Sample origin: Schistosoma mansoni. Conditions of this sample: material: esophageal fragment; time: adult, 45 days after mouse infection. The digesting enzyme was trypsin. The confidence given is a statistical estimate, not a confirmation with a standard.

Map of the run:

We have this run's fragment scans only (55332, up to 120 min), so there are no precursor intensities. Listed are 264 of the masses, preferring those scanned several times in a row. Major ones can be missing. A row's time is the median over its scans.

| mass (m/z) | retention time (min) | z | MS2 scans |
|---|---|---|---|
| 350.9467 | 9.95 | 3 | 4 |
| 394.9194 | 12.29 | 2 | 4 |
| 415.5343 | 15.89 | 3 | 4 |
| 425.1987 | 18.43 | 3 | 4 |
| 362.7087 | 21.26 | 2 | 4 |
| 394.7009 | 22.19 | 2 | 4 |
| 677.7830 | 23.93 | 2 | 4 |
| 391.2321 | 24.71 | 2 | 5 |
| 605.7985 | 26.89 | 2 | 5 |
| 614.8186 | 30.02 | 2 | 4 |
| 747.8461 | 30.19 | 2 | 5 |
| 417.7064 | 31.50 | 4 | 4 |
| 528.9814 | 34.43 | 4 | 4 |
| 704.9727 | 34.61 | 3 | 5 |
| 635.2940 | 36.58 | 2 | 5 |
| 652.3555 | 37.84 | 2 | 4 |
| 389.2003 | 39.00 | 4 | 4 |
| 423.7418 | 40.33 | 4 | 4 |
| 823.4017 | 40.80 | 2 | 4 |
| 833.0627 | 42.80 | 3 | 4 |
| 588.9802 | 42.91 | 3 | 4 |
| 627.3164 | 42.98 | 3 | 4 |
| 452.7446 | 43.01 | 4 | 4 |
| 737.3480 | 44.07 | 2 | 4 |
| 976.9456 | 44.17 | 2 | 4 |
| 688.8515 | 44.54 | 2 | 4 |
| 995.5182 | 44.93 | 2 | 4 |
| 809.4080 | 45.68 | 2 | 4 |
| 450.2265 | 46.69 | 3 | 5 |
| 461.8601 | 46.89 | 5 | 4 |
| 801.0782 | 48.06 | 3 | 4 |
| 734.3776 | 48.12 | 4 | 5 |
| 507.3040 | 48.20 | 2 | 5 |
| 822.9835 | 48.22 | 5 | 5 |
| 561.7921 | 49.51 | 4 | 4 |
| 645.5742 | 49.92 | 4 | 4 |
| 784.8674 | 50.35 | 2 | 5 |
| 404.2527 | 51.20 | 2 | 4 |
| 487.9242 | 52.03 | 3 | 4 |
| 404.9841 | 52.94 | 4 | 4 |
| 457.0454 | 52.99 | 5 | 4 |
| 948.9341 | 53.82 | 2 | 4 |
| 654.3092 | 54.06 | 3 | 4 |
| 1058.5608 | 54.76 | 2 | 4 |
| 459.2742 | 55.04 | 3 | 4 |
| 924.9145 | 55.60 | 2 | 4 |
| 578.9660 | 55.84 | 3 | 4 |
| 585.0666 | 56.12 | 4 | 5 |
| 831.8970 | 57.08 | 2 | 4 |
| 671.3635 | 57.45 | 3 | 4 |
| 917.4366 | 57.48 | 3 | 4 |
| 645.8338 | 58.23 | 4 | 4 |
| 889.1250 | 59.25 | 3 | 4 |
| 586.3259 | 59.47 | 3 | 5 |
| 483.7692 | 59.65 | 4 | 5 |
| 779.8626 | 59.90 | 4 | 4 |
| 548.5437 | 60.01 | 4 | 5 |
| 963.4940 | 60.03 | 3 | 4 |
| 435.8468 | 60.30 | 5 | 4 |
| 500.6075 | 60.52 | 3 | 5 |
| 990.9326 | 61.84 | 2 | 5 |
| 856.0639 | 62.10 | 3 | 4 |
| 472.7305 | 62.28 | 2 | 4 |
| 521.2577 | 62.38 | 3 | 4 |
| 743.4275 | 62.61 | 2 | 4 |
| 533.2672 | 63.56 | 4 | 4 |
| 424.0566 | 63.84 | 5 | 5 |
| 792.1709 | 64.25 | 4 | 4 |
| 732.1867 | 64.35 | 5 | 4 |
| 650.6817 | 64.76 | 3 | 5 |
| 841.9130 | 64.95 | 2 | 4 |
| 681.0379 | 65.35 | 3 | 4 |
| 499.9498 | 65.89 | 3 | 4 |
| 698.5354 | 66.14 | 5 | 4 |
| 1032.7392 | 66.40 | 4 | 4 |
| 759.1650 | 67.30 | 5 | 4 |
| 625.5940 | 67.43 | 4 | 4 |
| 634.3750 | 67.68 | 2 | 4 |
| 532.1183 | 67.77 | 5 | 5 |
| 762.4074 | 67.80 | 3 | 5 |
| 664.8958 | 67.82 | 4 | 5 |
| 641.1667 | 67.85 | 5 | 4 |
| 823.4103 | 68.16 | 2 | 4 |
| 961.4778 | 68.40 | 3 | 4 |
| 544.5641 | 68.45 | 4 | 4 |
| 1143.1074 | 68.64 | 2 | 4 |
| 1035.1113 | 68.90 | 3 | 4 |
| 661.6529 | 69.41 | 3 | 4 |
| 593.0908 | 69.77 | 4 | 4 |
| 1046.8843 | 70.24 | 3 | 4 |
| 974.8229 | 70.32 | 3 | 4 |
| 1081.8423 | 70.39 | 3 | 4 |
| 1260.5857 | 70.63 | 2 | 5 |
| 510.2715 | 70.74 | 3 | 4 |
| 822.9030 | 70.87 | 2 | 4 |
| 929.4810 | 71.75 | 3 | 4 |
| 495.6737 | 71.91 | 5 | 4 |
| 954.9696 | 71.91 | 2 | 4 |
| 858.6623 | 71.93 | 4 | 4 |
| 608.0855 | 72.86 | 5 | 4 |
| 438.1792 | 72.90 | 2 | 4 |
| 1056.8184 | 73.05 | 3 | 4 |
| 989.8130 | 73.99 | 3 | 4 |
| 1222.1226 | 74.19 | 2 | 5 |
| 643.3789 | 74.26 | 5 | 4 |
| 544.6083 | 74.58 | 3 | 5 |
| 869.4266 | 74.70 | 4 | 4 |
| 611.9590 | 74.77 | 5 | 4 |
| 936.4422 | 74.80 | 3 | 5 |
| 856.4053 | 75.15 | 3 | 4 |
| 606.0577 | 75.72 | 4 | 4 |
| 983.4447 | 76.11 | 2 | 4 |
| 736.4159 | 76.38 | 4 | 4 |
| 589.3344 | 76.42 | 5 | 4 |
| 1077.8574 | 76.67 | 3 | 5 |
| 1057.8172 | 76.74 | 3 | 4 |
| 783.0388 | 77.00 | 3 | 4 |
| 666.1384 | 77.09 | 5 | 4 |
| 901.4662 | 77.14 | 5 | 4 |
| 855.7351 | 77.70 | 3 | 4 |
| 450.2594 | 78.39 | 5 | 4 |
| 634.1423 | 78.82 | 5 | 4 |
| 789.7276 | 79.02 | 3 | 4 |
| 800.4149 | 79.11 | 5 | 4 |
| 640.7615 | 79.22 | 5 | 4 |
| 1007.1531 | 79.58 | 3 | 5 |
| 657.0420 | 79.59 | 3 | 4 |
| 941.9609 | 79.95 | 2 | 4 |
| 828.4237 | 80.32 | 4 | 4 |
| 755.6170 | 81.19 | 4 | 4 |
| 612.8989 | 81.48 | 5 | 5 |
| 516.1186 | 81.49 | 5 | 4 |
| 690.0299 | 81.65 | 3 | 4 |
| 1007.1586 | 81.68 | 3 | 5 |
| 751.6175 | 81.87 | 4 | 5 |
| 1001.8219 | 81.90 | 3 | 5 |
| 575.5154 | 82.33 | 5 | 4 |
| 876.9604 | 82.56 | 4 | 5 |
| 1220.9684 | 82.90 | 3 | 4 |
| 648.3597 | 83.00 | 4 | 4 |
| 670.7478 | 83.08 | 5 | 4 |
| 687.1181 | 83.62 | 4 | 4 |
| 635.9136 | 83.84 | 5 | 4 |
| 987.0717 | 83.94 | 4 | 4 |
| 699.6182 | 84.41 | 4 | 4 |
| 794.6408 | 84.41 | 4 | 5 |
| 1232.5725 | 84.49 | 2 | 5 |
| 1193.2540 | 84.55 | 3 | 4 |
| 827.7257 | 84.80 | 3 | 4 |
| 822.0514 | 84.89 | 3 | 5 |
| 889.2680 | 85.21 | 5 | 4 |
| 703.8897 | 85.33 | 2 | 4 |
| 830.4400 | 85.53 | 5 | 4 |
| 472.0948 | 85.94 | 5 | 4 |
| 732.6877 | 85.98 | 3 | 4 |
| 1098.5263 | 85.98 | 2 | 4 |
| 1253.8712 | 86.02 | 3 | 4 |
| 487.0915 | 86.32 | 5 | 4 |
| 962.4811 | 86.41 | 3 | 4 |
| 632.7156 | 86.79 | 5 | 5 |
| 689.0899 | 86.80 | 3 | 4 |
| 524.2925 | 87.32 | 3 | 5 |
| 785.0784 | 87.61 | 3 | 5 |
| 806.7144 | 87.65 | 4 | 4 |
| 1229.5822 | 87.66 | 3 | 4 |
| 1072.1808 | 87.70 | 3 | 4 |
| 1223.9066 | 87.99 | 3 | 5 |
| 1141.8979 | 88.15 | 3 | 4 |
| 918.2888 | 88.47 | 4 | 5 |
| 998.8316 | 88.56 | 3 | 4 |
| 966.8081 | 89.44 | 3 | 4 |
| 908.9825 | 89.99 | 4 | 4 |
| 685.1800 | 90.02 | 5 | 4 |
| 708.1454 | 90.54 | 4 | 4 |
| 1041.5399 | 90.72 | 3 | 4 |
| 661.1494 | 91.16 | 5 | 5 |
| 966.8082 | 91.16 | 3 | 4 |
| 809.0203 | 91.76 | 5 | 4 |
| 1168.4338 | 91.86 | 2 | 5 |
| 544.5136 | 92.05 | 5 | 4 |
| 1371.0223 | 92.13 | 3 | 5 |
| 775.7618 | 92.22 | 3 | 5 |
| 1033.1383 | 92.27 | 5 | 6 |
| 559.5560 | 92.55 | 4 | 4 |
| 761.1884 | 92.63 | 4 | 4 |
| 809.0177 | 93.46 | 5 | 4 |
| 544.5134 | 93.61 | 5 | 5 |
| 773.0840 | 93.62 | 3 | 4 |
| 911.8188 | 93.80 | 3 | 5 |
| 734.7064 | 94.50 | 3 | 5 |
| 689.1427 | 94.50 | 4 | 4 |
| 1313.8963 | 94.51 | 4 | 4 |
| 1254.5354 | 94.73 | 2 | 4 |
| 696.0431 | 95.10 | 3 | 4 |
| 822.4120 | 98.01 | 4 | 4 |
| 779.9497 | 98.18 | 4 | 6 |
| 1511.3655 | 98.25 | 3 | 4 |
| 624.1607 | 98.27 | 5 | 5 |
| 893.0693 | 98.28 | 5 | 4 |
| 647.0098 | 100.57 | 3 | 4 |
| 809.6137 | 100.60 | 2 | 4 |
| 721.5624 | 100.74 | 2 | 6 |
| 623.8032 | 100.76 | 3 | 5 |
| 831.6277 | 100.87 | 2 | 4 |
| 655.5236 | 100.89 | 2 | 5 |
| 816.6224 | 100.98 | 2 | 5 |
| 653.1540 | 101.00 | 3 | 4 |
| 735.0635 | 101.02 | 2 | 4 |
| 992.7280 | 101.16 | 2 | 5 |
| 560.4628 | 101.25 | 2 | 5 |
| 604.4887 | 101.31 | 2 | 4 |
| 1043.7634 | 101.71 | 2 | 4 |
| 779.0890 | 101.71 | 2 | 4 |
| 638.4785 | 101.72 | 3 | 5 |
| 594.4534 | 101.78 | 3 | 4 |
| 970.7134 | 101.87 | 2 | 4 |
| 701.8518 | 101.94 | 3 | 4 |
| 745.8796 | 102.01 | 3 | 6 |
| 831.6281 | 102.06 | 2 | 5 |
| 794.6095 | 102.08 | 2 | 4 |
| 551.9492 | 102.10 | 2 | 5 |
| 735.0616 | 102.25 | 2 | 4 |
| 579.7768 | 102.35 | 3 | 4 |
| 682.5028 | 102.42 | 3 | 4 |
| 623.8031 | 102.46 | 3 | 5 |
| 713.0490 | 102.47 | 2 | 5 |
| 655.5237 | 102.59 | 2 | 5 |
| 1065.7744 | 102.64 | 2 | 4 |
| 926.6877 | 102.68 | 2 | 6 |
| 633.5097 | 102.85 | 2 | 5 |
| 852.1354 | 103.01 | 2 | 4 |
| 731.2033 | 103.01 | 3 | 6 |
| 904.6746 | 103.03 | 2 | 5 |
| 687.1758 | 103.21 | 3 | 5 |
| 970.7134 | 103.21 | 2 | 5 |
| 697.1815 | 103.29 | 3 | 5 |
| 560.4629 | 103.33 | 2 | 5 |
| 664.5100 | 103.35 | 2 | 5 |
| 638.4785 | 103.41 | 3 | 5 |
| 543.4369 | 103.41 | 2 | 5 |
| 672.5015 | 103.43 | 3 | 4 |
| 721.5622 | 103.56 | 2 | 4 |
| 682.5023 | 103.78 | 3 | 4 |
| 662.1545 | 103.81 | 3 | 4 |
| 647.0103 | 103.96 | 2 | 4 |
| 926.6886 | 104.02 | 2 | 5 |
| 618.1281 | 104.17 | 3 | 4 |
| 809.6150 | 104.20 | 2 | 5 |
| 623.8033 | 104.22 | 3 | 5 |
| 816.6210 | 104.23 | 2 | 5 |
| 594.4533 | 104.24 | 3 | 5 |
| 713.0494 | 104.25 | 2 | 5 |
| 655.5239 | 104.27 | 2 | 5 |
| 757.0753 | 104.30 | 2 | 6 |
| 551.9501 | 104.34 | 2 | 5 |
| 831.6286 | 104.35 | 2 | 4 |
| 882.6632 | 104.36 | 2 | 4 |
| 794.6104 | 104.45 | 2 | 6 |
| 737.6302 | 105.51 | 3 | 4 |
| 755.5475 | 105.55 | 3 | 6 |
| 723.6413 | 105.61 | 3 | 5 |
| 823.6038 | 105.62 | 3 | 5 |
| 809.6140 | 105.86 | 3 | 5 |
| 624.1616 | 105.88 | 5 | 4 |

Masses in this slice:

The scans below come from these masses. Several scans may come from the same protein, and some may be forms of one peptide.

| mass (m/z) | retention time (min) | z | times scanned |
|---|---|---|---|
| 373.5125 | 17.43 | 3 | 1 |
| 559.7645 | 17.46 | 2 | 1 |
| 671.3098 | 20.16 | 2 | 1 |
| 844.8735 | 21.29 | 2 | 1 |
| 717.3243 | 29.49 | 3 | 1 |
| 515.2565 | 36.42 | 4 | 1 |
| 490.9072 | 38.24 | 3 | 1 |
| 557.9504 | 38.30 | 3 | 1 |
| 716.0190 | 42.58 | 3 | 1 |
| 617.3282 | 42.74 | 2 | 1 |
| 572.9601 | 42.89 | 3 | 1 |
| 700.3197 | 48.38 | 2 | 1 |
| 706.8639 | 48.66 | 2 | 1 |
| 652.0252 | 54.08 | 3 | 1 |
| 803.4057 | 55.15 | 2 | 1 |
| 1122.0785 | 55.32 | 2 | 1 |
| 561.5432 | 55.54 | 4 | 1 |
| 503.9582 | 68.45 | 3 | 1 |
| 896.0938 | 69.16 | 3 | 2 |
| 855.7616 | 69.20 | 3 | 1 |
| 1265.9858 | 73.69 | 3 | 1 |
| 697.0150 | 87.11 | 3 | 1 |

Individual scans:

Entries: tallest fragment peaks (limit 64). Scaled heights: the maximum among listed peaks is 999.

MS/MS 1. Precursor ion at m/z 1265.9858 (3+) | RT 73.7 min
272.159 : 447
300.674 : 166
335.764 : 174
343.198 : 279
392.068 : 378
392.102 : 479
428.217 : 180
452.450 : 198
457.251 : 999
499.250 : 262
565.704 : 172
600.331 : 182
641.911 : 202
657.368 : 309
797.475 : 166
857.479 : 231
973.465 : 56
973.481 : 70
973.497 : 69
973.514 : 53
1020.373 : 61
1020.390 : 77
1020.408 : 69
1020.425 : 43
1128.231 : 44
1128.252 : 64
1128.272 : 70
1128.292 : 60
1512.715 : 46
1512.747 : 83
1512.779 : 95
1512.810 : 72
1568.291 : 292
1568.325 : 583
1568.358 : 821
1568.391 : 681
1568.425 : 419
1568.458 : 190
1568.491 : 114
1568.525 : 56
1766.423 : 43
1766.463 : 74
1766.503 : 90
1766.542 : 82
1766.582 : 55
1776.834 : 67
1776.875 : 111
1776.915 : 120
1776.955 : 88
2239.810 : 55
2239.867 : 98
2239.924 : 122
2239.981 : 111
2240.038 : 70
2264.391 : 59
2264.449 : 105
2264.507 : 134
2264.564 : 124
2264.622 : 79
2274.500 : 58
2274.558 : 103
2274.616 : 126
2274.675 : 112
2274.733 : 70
Best match: SAIASSLGATLSPINAEHLADYTGTESPIASLSLPNAR
Est. probability: 0.60
Other possibilities: none
Labelled peaks: 272.159 (b3) | 343.198 (b4) | 428.217 (INAE internal) | 457.251 (y4) | 499.250 (b6-H2O) | 657.368 (y6) | 857.479 (y8) | 973.481 (y19-NH3^2) | 1512.810 (y15) | 1776.915 (y17)

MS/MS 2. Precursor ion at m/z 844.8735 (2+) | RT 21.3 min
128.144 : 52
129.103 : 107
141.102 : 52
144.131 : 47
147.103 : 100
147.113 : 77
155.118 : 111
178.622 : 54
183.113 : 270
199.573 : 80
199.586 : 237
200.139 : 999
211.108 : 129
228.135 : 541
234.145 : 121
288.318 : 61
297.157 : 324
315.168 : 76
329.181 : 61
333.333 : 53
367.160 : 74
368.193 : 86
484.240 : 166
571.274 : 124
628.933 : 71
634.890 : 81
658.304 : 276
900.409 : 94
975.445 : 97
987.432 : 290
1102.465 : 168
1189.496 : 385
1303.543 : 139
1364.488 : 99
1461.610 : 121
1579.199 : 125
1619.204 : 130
Best match: NLSANSDSNQSSSYSK
Est. probability: 0.99
Other possibilities: none
Labelled peaks: 129.103 (y1-H2O) | 147.113 (y1) | 200.139 (a2) | 211.108 (b2-NH3) | 228.135 (b2) | 234.145 (y2) | 297.157 (b3-H2O) | 315.168 (b3) | 368.193 (b4-H2O) | 484.240 (y4) | 571.274 (y5) | 658.304 (y6) | 900.409 (y8) | 987.432 (y9) | 1102.465 (y10) | 1189.496 (y11) | 1303.543 (y12) | 1461.610 (y14)

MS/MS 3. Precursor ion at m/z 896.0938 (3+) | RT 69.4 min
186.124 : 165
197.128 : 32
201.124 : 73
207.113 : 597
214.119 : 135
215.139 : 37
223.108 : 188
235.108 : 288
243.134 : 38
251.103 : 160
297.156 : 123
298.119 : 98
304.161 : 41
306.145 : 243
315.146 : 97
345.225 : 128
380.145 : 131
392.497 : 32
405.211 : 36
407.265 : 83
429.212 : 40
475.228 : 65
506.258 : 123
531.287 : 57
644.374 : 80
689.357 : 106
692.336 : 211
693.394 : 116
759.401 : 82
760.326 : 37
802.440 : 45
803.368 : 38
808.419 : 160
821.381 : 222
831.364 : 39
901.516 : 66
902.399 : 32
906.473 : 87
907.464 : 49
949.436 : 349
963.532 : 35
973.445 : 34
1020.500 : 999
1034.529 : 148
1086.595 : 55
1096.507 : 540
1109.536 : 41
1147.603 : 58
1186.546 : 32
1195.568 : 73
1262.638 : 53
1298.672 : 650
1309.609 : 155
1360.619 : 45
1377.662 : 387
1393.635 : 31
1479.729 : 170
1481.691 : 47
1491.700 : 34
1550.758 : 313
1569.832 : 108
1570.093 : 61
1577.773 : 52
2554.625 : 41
Best match: SFAAGYSSDHLAGLNVFQEWTTER
Est. probability: 0.99
Other possibilities: none
Labelled peaks: 207.113 (a2) | 223.108 (YS-CO internal) | 235.108 (b2) | 251.103 (YS internal) | 304.161 (y2) | 306.145 (b3) | 405.211 (y3) | 475.228 (y7^2) | 506.258 (y4) | 692.336 (y5) | 803.368 (y6-H2O) | 821.381 (y6) | 949.436 (y7) | 1096.507 (y8) | 1195.568 (y9) | 1309.609 (y10) | 1377.662 (b14) | 1479.729 (y12) | 1491.700 (b15) | 1550.758 (y13)
Likely co-fragmented peptide: NVTVDDLQFDLADGLR [z=2] - 214.119 (b2) | 345.225 (y3) | 531.287 (y5) | 644.374 (y6) | 759.401 (y7) | 906.473 (y8) | 1034.529 (y9) | 1262.638 (y11) | 1577.773 (y14)

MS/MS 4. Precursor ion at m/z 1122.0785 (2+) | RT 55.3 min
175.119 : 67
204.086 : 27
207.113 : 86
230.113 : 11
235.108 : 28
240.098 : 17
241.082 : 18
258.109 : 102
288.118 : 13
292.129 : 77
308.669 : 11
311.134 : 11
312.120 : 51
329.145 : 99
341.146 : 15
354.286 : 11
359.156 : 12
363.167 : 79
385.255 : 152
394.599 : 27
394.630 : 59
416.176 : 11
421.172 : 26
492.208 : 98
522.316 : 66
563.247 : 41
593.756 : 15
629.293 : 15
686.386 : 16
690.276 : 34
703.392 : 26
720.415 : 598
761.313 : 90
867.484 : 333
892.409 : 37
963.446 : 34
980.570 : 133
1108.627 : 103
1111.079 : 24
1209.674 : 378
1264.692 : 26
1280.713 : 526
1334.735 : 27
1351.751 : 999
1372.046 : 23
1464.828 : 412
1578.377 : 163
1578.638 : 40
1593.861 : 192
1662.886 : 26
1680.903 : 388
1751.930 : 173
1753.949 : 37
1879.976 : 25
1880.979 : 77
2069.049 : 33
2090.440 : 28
Best match: AYQEASEIAATQLFPTHPIR
Est. probability: 0.99
Other possibilities: none
Labelled peaks: 175.119 (y1) | 207.113 (a2) | 230.113 (TQ internal) | 235.108 (b2) | 240.098 (QE-H2O internal) | 258.109 (QE internal) | 288.118 (EAS internal) | 292.129 (YQ internal) | 311.134 (QEA-H2O internal) | 329.145 (QEA internal) | 363.167 (b3) | 385.255 (y3) | 416.176 (QEAS internal) | 421.172 (YQE internal) | 492.208 (b4) | 522.316 (y4) | 563.247 (b5) | 703.392 (y6-NH3) | 720.415 (y6) | 761.313 (b7-H2O) | 867.484 (y7) | 892.409 (b8) | 963.446 (b9) | 980.570 (y8) | 1108.627 (y9) | 1209.674 (y10) | 1280.713 (y11) | 1334.735 (y12-NH3) | 1351.751 (y12) | 1464.828 (y13) | 1593.861 (y14) | 1662.886 (y15-H2O) | 1680.903 (y15) | 1751.930 (y16) | 1880.979 (y17) | 2069.049 (b19)

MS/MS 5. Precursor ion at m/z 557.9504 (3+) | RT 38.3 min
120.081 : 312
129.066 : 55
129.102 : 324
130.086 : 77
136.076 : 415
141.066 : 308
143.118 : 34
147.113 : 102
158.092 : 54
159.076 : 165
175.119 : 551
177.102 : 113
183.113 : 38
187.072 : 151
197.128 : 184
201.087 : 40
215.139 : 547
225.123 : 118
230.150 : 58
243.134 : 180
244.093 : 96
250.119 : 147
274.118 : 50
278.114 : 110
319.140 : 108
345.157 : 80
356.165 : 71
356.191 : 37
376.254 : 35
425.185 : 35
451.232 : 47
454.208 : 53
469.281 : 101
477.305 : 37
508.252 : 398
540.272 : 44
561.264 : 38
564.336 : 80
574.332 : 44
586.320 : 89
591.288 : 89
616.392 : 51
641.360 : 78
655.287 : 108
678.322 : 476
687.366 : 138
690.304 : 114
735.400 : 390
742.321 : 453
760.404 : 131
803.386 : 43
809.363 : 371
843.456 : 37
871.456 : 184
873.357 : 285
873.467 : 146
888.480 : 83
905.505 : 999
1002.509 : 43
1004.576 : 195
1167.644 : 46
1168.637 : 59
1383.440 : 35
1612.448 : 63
Best match: ADGFNYVGIGNSTTKK
Est. probability: 0.99
Other possibilities: none
Labelled peaks: 120.081 (imm(F)) | 129.102 (y1-H2O) | 130.086 (y1-NH3) | 136.076 (imm(Y)) | 147.113 (y1) | 159.076 (a2) | 187.072 (b2) | 230.150 (y4-H2O^2) | 244.093 (b3) | 319.140 (GFN internal) | 376.254 (y3) | 425.185 (FNY internal) | 477.305 (y4) | 564.336 (y5) | 735.400 (y7) | 888.480 (y9-NH3) | 905.505 (y9) | 1004.576 (y10) | 1167.644 (y11) | 1168.637 (y11 13C)
Likely co-fragmented peptide: IRELETELEEEQR [z=3] - 175.119 (y1) | 561.264 (y4) | 641.360 (b5) | 690.304 (y5) | 803.386 (y6) | 871.456 (b7)

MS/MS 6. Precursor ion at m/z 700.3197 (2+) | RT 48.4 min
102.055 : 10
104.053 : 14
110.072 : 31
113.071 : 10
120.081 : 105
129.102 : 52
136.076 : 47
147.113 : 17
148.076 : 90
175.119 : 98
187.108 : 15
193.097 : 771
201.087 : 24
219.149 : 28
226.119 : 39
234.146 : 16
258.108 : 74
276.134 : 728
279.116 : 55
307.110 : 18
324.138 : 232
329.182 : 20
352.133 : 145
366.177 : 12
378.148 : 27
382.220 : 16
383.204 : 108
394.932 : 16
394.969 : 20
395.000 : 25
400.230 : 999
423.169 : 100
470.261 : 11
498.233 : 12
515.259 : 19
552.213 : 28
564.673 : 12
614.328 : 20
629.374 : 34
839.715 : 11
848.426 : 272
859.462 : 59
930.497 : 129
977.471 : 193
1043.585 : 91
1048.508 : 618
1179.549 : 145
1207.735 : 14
Best match: [Carbamidomethyl]-YMAEFSVDPQR
Est. probability: 0.85
Other possibilities: none
Labelled peaks: 102.055 (imm(E)) | 104.053 (imm(M)) | 120.081 (imm(F)) | 136.076 (imm(Y)) | 175.119 (y1) | 187.108 (SV internal) | 193.097 (a1) | 201.087 (AE internal) | 226.119 (PQ internal) | 324.138 (a2) | 352.133 (b2) | 382.220 (y3-H2O) | 383.204 (y3-NH3) | 400.230 (y3) | 423.169 (b3) | 498.233 (y4-NH3) | 515.259 (y4) | 552.213 (b4) | 614.328 (y5) | 848.426 (y7) | 977.471 (y8) | 1048.508 (y9) | 1179.549 (y10)

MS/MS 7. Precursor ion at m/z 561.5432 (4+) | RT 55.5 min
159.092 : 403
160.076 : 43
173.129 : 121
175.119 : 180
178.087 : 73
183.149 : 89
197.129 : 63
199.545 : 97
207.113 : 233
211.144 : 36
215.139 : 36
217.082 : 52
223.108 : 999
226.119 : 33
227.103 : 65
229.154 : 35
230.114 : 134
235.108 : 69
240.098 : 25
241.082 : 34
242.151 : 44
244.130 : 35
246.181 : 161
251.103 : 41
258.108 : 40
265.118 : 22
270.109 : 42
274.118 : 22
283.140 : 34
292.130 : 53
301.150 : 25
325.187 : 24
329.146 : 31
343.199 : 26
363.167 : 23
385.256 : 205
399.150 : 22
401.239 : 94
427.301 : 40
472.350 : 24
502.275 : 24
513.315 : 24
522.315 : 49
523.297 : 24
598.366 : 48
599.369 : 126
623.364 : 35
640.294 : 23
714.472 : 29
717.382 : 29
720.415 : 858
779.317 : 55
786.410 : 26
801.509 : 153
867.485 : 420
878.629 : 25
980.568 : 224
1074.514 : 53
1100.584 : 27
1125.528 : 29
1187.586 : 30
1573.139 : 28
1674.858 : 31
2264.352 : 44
The same neutral mass as scan 4, in a different charge state and at about the same time. Recurring here: that scan's b2, b3, y1, y3, y4, y6, y7 and y8.
Best match: AYQEASEIAATQLFPTHPIR
Est. probability: 0.99
Other possibilities: none
Labelled peaks: 175.119 (y1) | 207.113 (a2) | 226.119 (AAT-H2O internal) | 235.108 (b2) | 244.130 (AAT internal) | 283.140 (ATQ-H2O internal) | 301.150 (ATQ internal) | 325.187 (TQL-H2O internal) | 329.146 (QEA internal) | 343.199 (TQL internal) | 363.167 (b3) | 385.256 (y3) | 522.315 (y4) | 623.364 (y5) | 720.415 (y6) | 779.317 (b7) | 867.485 (y7) | 980.568 (y8)

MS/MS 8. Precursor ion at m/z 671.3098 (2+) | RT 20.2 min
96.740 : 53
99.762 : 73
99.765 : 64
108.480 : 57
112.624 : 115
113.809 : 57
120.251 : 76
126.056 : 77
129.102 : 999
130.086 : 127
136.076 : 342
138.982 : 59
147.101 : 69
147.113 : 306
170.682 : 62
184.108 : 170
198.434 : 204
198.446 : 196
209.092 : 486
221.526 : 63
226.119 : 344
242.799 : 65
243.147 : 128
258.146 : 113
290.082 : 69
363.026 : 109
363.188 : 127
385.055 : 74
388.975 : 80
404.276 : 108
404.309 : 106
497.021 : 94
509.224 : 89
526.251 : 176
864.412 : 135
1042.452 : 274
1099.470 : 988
Best match: NKGC[Carbamidomethyl]ENLYSEK
Est. probability: 0.99
Other possibilities: none
Labelled peaks: 129.102 (y1-H2O) | 130.086 (y1-NH3) | 136.076 (imm(Y)) | 147.113 (y1) | 226.119 (b2-NH3) | 243.147 (b2) | 258.146 (y2-H2O) | 290.082 (C[Carbamidomethyl]E internal) | 363.188 (y3) | 509.224 (y4-NH3) | 526.251 (y4) | 864.412 (y7-H2O) | 1042.452 (y8) | 1099.470 (y9)

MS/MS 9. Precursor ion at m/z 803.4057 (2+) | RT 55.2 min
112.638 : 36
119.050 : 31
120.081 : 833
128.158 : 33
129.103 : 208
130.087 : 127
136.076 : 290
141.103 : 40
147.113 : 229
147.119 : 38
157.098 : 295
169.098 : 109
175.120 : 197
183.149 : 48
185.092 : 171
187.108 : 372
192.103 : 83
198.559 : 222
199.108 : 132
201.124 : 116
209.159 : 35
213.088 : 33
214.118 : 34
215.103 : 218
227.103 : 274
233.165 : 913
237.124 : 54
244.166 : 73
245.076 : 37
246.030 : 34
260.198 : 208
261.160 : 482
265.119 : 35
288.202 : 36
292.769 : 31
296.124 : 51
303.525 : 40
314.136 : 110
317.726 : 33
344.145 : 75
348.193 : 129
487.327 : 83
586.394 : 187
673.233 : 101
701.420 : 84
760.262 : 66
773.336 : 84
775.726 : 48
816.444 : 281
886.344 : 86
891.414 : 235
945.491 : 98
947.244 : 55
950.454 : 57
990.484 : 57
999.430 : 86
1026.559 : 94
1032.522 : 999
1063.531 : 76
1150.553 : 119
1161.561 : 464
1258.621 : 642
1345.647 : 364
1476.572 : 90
Best match: FLSPESEDDVNILK
Est. probability: 0.99
Other possibilities: none
Labelled peaks: 120.081 (imm(F)) | 129.103 (y1-H2O) | 130.087 (y1-NH3) | 147.113 (y1) | 157.098 (SP-CO internal) | 185.092 (SP internal) | 187.108 (DV-CO internal) | 199.108 (PE-CO internal) | 201.124 (LS internal) | 214.118 (VN internal) | 215.103 (DV internal) | 227.103 (PE internal) | 233.165 (a2) | 245.076 (ED internal) | 260.198 (y2) | 261.160 (b2) | 296.124 (SPE-H2O internal) | 314.136 (SPE internal) | 348.193 (b3) | 487.327 (y4) | 586.394 (y5) | 673.233 (PESEDD internal) | 701.420 (y6) | 816.444 (y7) | 945.491 (y8) | 1032.522 (y9) | 1161.561 (y10) | 1258.621 (y11) | 1345.647 (y12)

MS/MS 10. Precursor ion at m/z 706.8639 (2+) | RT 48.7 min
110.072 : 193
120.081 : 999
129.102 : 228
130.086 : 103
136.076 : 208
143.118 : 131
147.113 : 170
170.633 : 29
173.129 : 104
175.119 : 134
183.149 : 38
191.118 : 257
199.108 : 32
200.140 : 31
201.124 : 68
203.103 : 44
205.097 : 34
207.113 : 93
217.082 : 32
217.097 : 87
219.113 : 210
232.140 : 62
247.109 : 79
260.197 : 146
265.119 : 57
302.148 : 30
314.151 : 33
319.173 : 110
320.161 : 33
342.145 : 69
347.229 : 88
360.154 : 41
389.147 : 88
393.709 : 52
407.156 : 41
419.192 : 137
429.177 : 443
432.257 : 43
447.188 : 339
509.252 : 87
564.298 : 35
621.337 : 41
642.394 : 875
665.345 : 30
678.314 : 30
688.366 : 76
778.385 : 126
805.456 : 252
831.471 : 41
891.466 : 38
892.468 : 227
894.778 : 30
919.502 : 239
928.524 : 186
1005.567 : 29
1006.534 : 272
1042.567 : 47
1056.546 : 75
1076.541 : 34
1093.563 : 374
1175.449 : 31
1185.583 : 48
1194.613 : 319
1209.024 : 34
Best match: FATSSNYPLLSGR
Est. probability: 0.99
Other possibilities: none
Labelled peaks: 120.081 (imm(F)) | 136.076 (imm(Y)) | 173.129 (LS-CO internal) | 175.119 (y1) | 191.118 (a2) | 201.124 (LS internal) | 219.113 (b2) | 232.140 (y2) | 302.148 (b3-H2O) | 319.173 (y3) | 320.161 (b3) | 432.257 (y4) | 642.394 (y6) | 805.456 (y7) | 919.502 (y8) | 1006.534 (y9) | 1076.541 (b10-H2O) | 1093.563 (y10) | 1194.613 (y11)

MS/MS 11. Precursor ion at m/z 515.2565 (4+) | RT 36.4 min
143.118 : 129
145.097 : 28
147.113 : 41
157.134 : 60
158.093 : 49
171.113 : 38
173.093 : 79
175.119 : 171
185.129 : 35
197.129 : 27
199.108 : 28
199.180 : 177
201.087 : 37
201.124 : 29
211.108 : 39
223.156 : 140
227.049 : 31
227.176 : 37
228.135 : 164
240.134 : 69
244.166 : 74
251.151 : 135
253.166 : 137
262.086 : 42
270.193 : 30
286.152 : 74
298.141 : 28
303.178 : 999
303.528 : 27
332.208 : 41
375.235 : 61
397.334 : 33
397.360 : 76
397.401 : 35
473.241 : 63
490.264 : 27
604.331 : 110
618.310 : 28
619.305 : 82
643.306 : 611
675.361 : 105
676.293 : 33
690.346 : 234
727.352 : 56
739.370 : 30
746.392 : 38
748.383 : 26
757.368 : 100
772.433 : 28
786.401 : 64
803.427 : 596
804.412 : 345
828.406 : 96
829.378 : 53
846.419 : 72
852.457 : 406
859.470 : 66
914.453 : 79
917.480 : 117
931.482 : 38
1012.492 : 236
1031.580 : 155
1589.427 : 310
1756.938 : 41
Best match: TC[Carbamidomethyl]LRPEAVADLREEDQR
Est. probability: 0.90
Other possibilities: none
Labelled peaks: 158.093 (y1-NH3) | 175.119 (y1) | 262.086 (b2) | 286.152 (y2-NH3) | 298.141 (PEA internal) | 303.178 (y2) | 473.241 (y7^2) | 676.293 (y5) | 757.368 (b6) | 828.406 (b7)

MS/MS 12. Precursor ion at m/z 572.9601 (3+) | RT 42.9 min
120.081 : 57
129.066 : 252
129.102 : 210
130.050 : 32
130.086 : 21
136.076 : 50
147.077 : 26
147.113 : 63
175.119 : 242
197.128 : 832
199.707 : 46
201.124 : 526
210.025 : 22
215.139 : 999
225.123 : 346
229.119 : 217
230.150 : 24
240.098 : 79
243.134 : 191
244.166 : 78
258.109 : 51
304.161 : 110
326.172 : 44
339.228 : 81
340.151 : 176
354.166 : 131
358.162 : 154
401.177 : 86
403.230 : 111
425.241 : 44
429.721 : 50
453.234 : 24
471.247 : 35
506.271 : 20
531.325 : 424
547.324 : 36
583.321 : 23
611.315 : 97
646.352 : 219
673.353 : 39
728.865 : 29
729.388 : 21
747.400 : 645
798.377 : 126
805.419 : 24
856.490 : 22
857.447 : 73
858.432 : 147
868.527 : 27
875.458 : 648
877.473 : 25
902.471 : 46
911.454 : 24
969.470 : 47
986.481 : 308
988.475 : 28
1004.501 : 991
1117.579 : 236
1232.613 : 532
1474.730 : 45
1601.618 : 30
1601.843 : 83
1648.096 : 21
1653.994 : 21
Best match: EIEIDIEQTDKVER
Est. probability: 0.99
Other possibilities: none
Labelled peaks: 175.119 (y1) | 201.124 (ID-CO internal) | 215.139 (a2) | 225.123 (b2-H2O) | 229.119 (ID internal) | 240.098 (EQ-H2O internal) | 243.134 (b2) | 258.109 (EQ internal) | 304.161 (y2) | 340.151 (EID-H2O internal) | 354.166 (b3-H2O) | 358.162 (EID internal) | 403.230 (y3) | 429.721 (y7-NH3^2) | 471.247 (IEID internal) | 531.325 (y4) | 646.352 (y5) | 673.353 (y11^2) | 728.865 (y12-H2O^2) | 729.388 (y6-H2O) | 747.400 (y6) | 857.447 (y7-H2O) | 858.432 (y7-NH3) | 875.458 (y7) | 986.481 (y8-H2O) | 1004.501 (y8) | 1117.579 (y9) | 1232.613 (y10) | 1474.730 (y12)

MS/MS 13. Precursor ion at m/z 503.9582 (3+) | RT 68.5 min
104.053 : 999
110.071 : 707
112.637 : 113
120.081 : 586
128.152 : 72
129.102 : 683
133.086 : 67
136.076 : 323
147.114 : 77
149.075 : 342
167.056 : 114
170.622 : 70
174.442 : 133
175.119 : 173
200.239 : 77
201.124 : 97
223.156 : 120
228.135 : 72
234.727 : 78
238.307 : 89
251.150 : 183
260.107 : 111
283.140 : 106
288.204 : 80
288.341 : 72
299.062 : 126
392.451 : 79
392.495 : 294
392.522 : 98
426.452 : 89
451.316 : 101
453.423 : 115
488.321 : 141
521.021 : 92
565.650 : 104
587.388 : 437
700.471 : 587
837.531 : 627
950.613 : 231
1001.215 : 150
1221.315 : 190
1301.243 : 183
Best match: MQGGSVIHLVLSLR
Est. probability: 0.99
Other possibilities: none
Labelled peaks: 104.053 (imm(M)) | 110.071 (imm(H)) | 175.119 (y1) | 201.124 (LS internal) | 223.156 (IH-CO internal) | 251.150 (IH internal) | 260.107 (b2) | 288.204 (y2) | 488.321 (y4) | 587.388 (y5) | 700.471 (y6) | 837.531 (y7) | 950.613 (y8)

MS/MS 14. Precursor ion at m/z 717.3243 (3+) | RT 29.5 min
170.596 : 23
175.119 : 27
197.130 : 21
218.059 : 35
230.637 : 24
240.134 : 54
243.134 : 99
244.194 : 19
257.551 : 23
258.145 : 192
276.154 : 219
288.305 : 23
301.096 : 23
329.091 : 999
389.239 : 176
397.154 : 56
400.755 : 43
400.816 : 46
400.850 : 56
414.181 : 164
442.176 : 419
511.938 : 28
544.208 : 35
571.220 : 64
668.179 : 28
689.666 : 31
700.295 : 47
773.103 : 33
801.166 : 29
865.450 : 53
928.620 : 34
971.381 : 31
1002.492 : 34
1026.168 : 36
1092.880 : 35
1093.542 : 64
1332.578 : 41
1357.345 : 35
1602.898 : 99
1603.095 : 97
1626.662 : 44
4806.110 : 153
Best match: unidentified

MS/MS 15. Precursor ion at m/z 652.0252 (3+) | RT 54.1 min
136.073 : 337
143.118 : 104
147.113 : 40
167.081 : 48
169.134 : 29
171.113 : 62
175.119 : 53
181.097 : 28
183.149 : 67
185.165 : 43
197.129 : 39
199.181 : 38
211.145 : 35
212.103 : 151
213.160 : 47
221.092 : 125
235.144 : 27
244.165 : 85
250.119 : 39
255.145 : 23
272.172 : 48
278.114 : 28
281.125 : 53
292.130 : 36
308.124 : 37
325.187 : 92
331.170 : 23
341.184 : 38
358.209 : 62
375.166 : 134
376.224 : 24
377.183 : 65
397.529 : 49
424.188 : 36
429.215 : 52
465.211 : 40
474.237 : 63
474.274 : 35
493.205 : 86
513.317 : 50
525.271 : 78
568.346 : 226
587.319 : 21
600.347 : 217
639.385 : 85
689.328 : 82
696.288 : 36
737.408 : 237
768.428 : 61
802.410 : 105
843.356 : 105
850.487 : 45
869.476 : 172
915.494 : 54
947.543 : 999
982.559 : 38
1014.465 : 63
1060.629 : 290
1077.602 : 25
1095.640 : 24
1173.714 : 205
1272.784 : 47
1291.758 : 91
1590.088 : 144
Best match: YGSPNYVILPLHSQIPR
Est. probability: 0.99
Other possibilities: none
Labelled peaks: 175.119 (y1) | 183.149 (LP-CO internal) | 185.165 (VI-CO internal) | 211.145 (LP internal) | 212.103 (PN internal) | 213.160 (VI internal) | 221.092 (b2) | 250.119 (NY-CO internal) | 255.145 (y2-NH3) | 272.172 (y2) | 278.114 (NY internal) | 308.124 (b3) | 375.166 (PNY internal) | 376.224 (YVI internal) | 377.183 (NYV internal) | 474.237 (PNYV internal) | 474.274 (y8^2) | 513.317 (y4) | 587.319 (PNYVI internal) | 600.347 (y5) | 737.408 (y6) | 850.487 (y7) | 947.543 (y8) | 1060.629 (y9) | 1173.714 (y10) | 1272.784 (y11)

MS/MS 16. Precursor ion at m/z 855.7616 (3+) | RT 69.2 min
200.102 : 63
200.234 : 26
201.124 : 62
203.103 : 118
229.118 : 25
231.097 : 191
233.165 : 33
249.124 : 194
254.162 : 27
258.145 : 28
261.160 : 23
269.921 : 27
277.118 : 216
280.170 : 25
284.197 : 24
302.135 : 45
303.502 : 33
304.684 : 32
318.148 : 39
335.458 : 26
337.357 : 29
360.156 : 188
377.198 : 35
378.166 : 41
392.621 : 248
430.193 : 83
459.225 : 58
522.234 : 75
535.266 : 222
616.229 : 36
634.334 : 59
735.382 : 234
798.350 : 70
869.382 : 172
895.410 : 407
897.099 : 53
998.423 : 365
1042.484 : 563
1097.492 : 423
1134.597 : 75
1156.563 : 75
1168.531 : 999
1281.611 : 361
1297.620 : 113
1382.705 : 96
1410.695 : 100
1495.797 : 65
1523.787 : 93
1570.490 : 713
Best match: FETVYPRPYGSILFC[Carbamidomethyl]TVGTMAR
Est. probability: 0.90
Other possibilities: none
Labelled peaks: 249.124 (a2) | 258.145 (GSI internal) | 277.118 (b2) | 360.156 (b3-H2O) | 377.198 (y3) | 378.166 (b3) | 459.225 (b4-H2O) | 535.266 (y5) | 634.334 (y6) | 735.382 (y7) | 895.410 (y8) | 1042.484 (y9) | 1297.620 (b11) | 1382.705 (a12) | 1410.695 (b12) | 1495.797 (a13) | 1523.787 (b13)
Likely co-fragmented peptide: TEAQIAVEAFEEMSR [z=2] - 231.097 (b2) | 302.135 (b3) | 430.193 (b4) | 522.234 (y4) | 798.350 (y6) | 869.382 (y7) | 998.423 (y8) | 1097.492 (y9) | 1168.531 (y10) | 1281.611 (y11)

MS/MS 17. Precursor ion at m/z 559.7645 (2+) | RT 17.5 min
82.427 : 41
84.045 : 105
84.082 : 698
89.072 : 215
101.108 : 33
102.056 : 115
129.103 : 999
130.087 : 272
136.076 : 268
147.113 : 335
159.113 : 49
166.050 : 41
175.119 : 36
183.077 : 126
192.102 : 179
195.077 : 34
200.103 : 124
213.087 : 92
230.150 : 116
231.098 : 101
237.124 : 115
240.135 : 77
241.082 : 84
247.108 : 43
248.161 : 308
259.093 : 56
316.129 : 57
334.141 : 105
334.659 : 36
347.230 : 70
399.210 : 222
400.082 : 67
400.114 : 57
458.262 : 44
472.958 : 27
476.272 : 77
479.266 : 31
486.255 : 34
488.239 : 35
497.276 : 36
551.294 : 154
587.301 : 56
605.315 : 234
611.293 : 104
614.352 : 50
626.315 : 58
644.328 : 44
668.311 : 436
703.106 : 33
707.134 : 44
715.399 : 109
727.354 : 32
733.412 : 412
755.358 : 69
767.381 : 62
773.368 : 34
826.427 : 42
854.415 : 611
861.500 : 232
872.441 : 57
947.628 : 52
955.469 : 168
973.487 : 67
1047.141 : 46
Best match: YTSVGPDHSR
Est. probability: 0.99
Other possibilities: none
Labelled peaks: 136.076 (imm(Y)) | 175.119 (y1) | 237.124 (a2) | 247.108 (b2-H2O) | 334.141 (b3-H2O) | 334.659 (y6^2) | 399.210 (y3) | 611.293 (y5) | 668.311 (y6) | 767.381 (y7) | 854.415 (y8) | 955.469 (y9)

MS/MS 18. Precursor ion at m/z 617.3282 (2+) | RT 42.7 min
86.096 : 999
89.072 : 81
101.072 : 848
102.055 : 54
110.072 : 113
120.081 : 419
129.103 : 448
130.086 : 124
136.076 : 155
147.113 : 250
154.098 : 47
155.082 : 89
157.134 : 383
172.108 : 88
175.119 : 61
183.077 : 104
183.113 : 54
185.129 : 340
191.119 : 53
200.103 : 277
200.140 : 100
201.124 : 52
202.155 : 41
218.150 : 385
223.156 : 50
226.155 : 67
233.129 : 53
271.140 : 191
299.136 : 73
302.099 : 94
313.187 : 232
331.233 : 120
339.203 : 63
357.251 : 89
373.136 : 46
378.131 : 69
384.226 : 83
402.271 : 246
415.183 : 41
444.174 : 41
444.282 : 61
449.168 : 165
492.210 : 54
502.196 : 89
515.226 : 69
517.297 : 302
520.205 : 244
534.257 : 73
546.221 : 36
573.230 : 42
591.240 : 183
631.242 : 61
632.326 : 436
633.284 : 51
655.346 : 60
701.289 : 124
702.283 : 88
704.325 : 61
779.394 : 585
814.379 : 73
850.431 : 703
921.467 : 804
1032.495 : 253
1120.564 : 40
Best match: LAQAAFDDAIAK
Est. probability: 0.99
Other possibilities: none
Labelled peaks: 86.096 (imm(L/I)) | 101.072 (imm(Q)) | 120.081 (imm(F)) | 129.103 (y1-H2O) | 130.086 (y1-NH3) | 147.113 (y1) | 157.134 (a2) | 172.108 (AQ-CO internal) | 185.129 (b2) | 200.103 (AQ internal) | 200.140 (y2-H2O) | 201.124 (y2-NH3) | 218.150 (y2) | 271.140 (AQA internal) | 302.099 (DDA internal) | 313.187 (b3) | 331.233 (y3) | 378.131 (FDD internal) | 384.226 (b4) | 402.271 (y4) | 415.183 (DDAI internal) | 449.168 (AFDD internal) | 517.297 (y5) | 632.326 (y6) | 779.394 (y7) | 814.379 (b8-H2O) | 850.431 (y8) | 921.467 (y9) | 1032.495 (y10-NH3) | 1120.564 (y11)

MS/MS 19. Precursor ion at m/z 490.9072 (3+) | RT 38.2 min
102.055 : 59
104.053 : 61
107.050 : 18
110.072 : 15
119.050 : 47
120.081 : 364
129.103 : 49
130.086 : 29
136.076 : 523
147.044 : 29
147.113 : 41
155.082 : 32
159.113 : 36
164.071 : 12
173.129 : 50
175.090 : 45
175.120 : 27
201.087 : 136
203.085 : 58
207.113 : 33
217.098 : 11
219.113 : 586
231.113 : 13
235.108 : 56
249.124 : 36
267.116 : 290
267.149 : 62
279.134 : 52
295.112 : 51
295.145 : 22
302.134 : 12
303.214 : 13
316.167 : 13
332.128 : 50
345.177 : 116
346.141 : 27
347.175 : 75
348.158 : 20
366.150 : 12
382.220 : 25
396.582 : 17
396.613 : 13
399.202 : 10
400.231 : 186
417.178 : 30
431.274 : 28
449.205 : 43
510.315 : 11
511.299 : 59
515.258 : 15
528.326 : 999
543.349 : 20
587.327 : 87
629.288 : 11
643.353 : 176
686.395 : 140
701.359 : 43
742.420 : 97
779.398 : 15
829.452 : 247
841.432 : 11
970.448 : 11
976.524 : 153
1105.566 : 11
Best match: YMAEFSVDPQRK
Est. probability: 0.99
Other possibilities: none
Labelled peaks: 102.055 (imm(E)) | 104.053 (imm(M)) | 120.081 (imm(F)) | 129.103 (y1-H2O) | 130.086 (y1-NH3) | 136.076 (imm(Y)) | 147.113 (y1) | 175.090 (MA-CO internal) | 201.087 (AE internal) | 203.085 (MA internal) | 207.113 (FS-CO internal) | 217.098 (FS-H2O internal) | 235.108 (FS internal) | 267.116 (a2) | 295.112 (b2) | 302.134 (SVD internal) | 303.214 (y2) | 332.128 (MAE internal) | 348.158 (AEF internal) | 366.150 (b3) | 382.220 (PQR internal) | 431.274 (y3) | 449.205 (FSVD internal) | 510.315 (y4-H2O) | 511.299 (y4-NH3) | 528.326 (y4) | 643.353 (y5) | 742.420 (y6) | 829.452 (y7) | 976.524 (y8) | 1105.566 (y9)

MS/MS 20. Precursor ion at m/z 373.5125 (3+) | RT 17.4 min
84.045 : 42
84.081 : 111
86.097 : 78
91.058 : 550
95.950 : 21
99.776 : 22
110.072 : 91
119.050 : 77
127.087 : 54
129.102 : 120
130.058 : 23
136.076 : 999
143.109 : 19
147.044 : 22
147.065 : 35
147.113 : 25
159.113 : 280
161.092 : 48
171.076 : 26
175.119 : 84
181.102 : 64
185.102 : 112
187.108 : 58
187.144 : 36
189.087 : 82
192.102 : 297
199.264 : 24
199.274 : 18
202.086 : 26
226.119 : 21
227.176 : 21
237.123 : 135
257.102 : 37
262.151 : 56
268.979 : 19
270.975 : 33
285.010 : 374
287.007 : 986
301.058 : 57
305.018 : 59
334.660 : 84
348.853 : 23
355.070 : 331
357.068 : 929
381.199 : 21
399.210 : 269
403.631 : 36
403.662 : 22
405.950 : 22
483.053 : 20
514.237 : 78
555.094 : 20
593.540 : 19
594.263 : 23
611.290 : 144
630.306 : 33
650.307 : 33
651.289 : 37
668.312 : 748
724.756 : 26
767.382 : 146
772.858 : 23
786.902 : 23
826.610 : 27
Same neutral mass as scan 17, in a different charge state and at about the same time. The peaks in common include scan 17's y1, y3, y5, y6, y6^2 and y7.
Best match: YTSVGPDHSR
Est. probability: 0.99
Other possibilities: none
Labelled peaks: 110.072 (imm(H)) | 136.076 (imm(Y)) | 175.119 (y1) | 237.123 (a2) | 262.151 (y2) | 334.660 (y6^2) | 381.199 (y3-H2O) | 399.210 (y3) | 514.237 (y4) | 594.263 (y5-NH3) | 611.290 (y5) | 650.307 (y6-H2O) | 651.289 (y6-NH3) | 668.312 (y6) | 767.382 (y7)

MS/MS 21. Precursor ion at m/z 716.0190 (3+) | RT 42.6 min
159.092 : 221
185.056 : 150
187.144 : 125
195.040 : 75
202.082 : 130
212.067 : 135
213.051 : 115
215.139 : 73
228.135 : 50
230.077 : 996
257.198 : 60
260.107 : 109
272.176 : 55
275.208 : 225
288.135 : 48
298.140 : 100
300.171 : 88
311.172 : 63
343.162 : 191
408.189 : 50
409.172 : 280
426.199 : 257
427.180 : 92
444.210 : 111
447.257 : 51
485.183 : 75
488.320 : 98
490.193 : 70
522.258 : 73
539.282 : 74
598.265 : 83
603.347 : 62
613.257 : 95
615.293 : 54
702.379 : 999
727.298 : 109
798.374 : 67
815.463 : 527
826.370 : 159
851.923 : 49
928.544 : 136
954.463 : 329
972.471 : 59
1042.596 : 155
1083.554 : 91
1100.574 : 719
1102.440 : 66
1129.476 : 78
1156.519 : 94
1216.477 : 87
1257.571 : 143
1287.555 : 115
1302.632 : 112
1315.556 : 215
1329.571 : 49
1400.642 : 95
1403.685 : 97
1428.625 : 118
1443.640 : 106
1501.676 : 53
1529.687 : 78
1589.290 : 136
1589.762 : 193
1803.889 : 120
Best match: DNLTLWTSDPERDDNVKK
Est. probability: 0.99
Other possibilities: none
Labelled peaks: 159.092 (imm(W)) | 187.144 (LT-CO internal) | 202.082 (a2) | 212.067 (b2-H2O) | 213.051 (b2-NH3) | 215.139 (LT internal) | 228.135 (NL internal) | 230.077 (b2) | 257.198 (y2-H2O) | 272.176 (LW-CO internal) | 275.208 (y2) | 288.135 (WT internal) | 300.171 (LW internal) | 343.162 (b3) | 426.199 (b4-H2O) | 427.180 (b4-NH3) | 444.210 (b4) | 488.320 (y4) | 490.193 (WTSD internal) | 539.282 (b5-H2O) | 603.347 (y5) | 613.257 (PERDD internal) | 727.298 (PERDDN internal) | 851.923 (y14^2) | 1083.554 (y9-NH3) | 1100.574 (y9) | 1302.632 (y11) | 1403.685 (y12) | 1589.762 (y13) | 1803.889 (y15)
Likely co-fragmented peptide: GAMQNIIPASTGAAK [z=2] - 260.107 (b3) | 447.257 (y5) | 615.293 (b6) | 702.379 (y8) | 815.463 (y9) | 928.544 (y10) | 1042.596 (y11)

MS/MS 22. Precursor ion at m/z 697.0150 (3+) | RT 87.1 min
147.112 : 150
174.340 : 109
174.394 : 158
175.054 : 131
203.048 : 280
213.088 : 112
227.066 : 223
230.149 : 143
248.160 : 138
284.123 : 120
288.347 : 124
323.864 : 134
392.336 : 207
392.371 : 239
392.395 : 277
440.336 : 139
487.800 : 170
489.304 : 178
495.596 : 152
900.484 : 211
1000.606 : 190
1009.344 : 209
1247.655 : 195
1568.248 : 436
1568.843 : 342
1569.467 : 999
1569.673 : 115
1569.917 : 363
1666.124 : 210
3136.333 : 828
Best match: [Acetyl]-C[Carbamidomethyl]DPEGIKSFLYTFLQTK
Est. probability: 0.90
Other possibilities: none
Labelled peaks: 147.112 (y1) | 175.054 (a1) | 203.048 (b1) | 230.149 (y2-H2O) | 248.160 (y2) | 489.304 (y4) | 900.484 (y7) | 1247.655 (y10)

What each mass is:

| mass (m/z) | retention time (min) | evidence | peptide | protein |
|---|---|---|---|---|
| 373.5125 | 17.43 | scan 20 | YTSVGPDHSR | RNA helicase (G4V825) |
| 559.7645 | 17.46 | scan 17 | YTSVGPDHSR | RNA helicase (G4V825) |
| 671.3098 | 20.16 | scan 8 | NKGC[Carbamidomethyl]ENLYSEK | RNA helicase (G4V825) |
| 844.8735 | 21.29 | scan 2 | NLSANSDSNQSSSYSK | Putative guanine-nucleotide-exchange-factor (A0A5K4F5Z2) |
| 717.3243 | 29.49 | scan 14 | unlabelled | - |
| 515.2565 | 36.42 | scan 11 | TC[Carbamidomethyl]LRPEAVADLREEDQR | RNA helicase (G4V825) |
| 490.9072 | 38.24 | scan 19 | YMAEFSVDPQRK | 14-3-3 epsilon (Q9U491) |
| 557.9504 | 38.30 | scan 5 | ADGFNYVGIGNSTTKK | RNA helicase (G4V825) |
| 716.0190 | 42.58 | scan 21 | DNLTLWTSDPERDDNVKK | 14-3-3 epsilon (Q9U491) |
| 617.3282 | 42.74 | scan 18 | LAQAAFDDAIAK | 14-3-3 epsilon (Q9U491) |
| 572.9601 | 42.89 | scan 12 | EIEIDIEQTDKVER | Ubiquitin-like protein NEDD8 (G4VBV9) |
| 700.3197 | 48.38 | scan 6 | [Carbamidomethyl]-YMAEFSVDPQR | 14-3-3 epsilon (Q9U491) |
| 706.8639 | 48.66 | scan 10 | FATSSNYPLLSGR | RNA helicase (G4V825) |
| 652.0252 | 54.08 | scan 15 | YGSPNYVILPLHSQIPR | RNA helicase (G4V825) |
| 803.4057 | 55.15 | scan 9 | FLSPESEDDVNILK | Putative guanine-nucleotide-exchange-factor (A0A5K4F5Z2) |
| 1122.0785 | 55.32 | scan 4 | AYQEASEIAATQLFPTHPIR | 14-3-3 epsilon (Q9U491) |
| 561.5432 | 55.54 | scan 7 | AYQEASEIAATQLFPTHPIR | 14-3-3 epsilon (Q9U491) |
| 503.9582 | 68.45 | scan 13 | MQGGSVIHLVLSLR | Ubiquitin-like protein NEDD8 (G4VBV9) |
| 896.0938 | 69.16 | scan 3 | SFAAGYSSDHLAGLNVFQEWTTER | RNA helicase (G4V825) |
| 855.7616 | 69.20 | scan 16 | FETVYPRPYGSILFC[Carbamidomethyl]TVGTMAR | RNA helicase (G4V825) |
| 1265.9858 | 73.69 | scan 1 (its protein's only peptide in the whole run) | SAIASSLGATLSPINAEHLADYTGTESPIASLSLPNAR (uncertain) | Putative ancient ubiquitous protein (G4V771), if the peptide is right (rests on one peptide) |
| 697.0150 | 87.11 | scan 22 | [Acetyl]-C[Carbamidomethyl]DPEGIKSFLYTFLQTK | RNA helicase (G4V825) |

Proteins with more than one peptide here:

- Scans 2 and 9: 2 peptides of Putative guanine-nucleotide-exchange-factor (A0A5K4F5Z2). These scans cover residues 123-138 and 1121-1134 of its 1302 residues.
- Scans 3, 5, 8, 10, 11, 15, 16, 17, 20 and 22: 9 peptides of RNA helicase (G4V825). These scans cover residues 2-18, 45-60, 175-184, 452-473, 656-672, 889-912, 1102-1118, 1152-1164 and 1168-1178 of its 1289 residues.
- Scans 4, 6, 7, 18, 19 and 21: 5 peptides of 14-3-3 epsilon (Q9U491). These scans cover residues 131-142, 151-170, 194-205 and 226-243 of its 249 residues.
- Scans 12 and 13: 2 peptides of Ubiquitin-like protein NEDD8 (G4VBV9). These scans cover residues 12-25 and 61-74 of its 77 residues.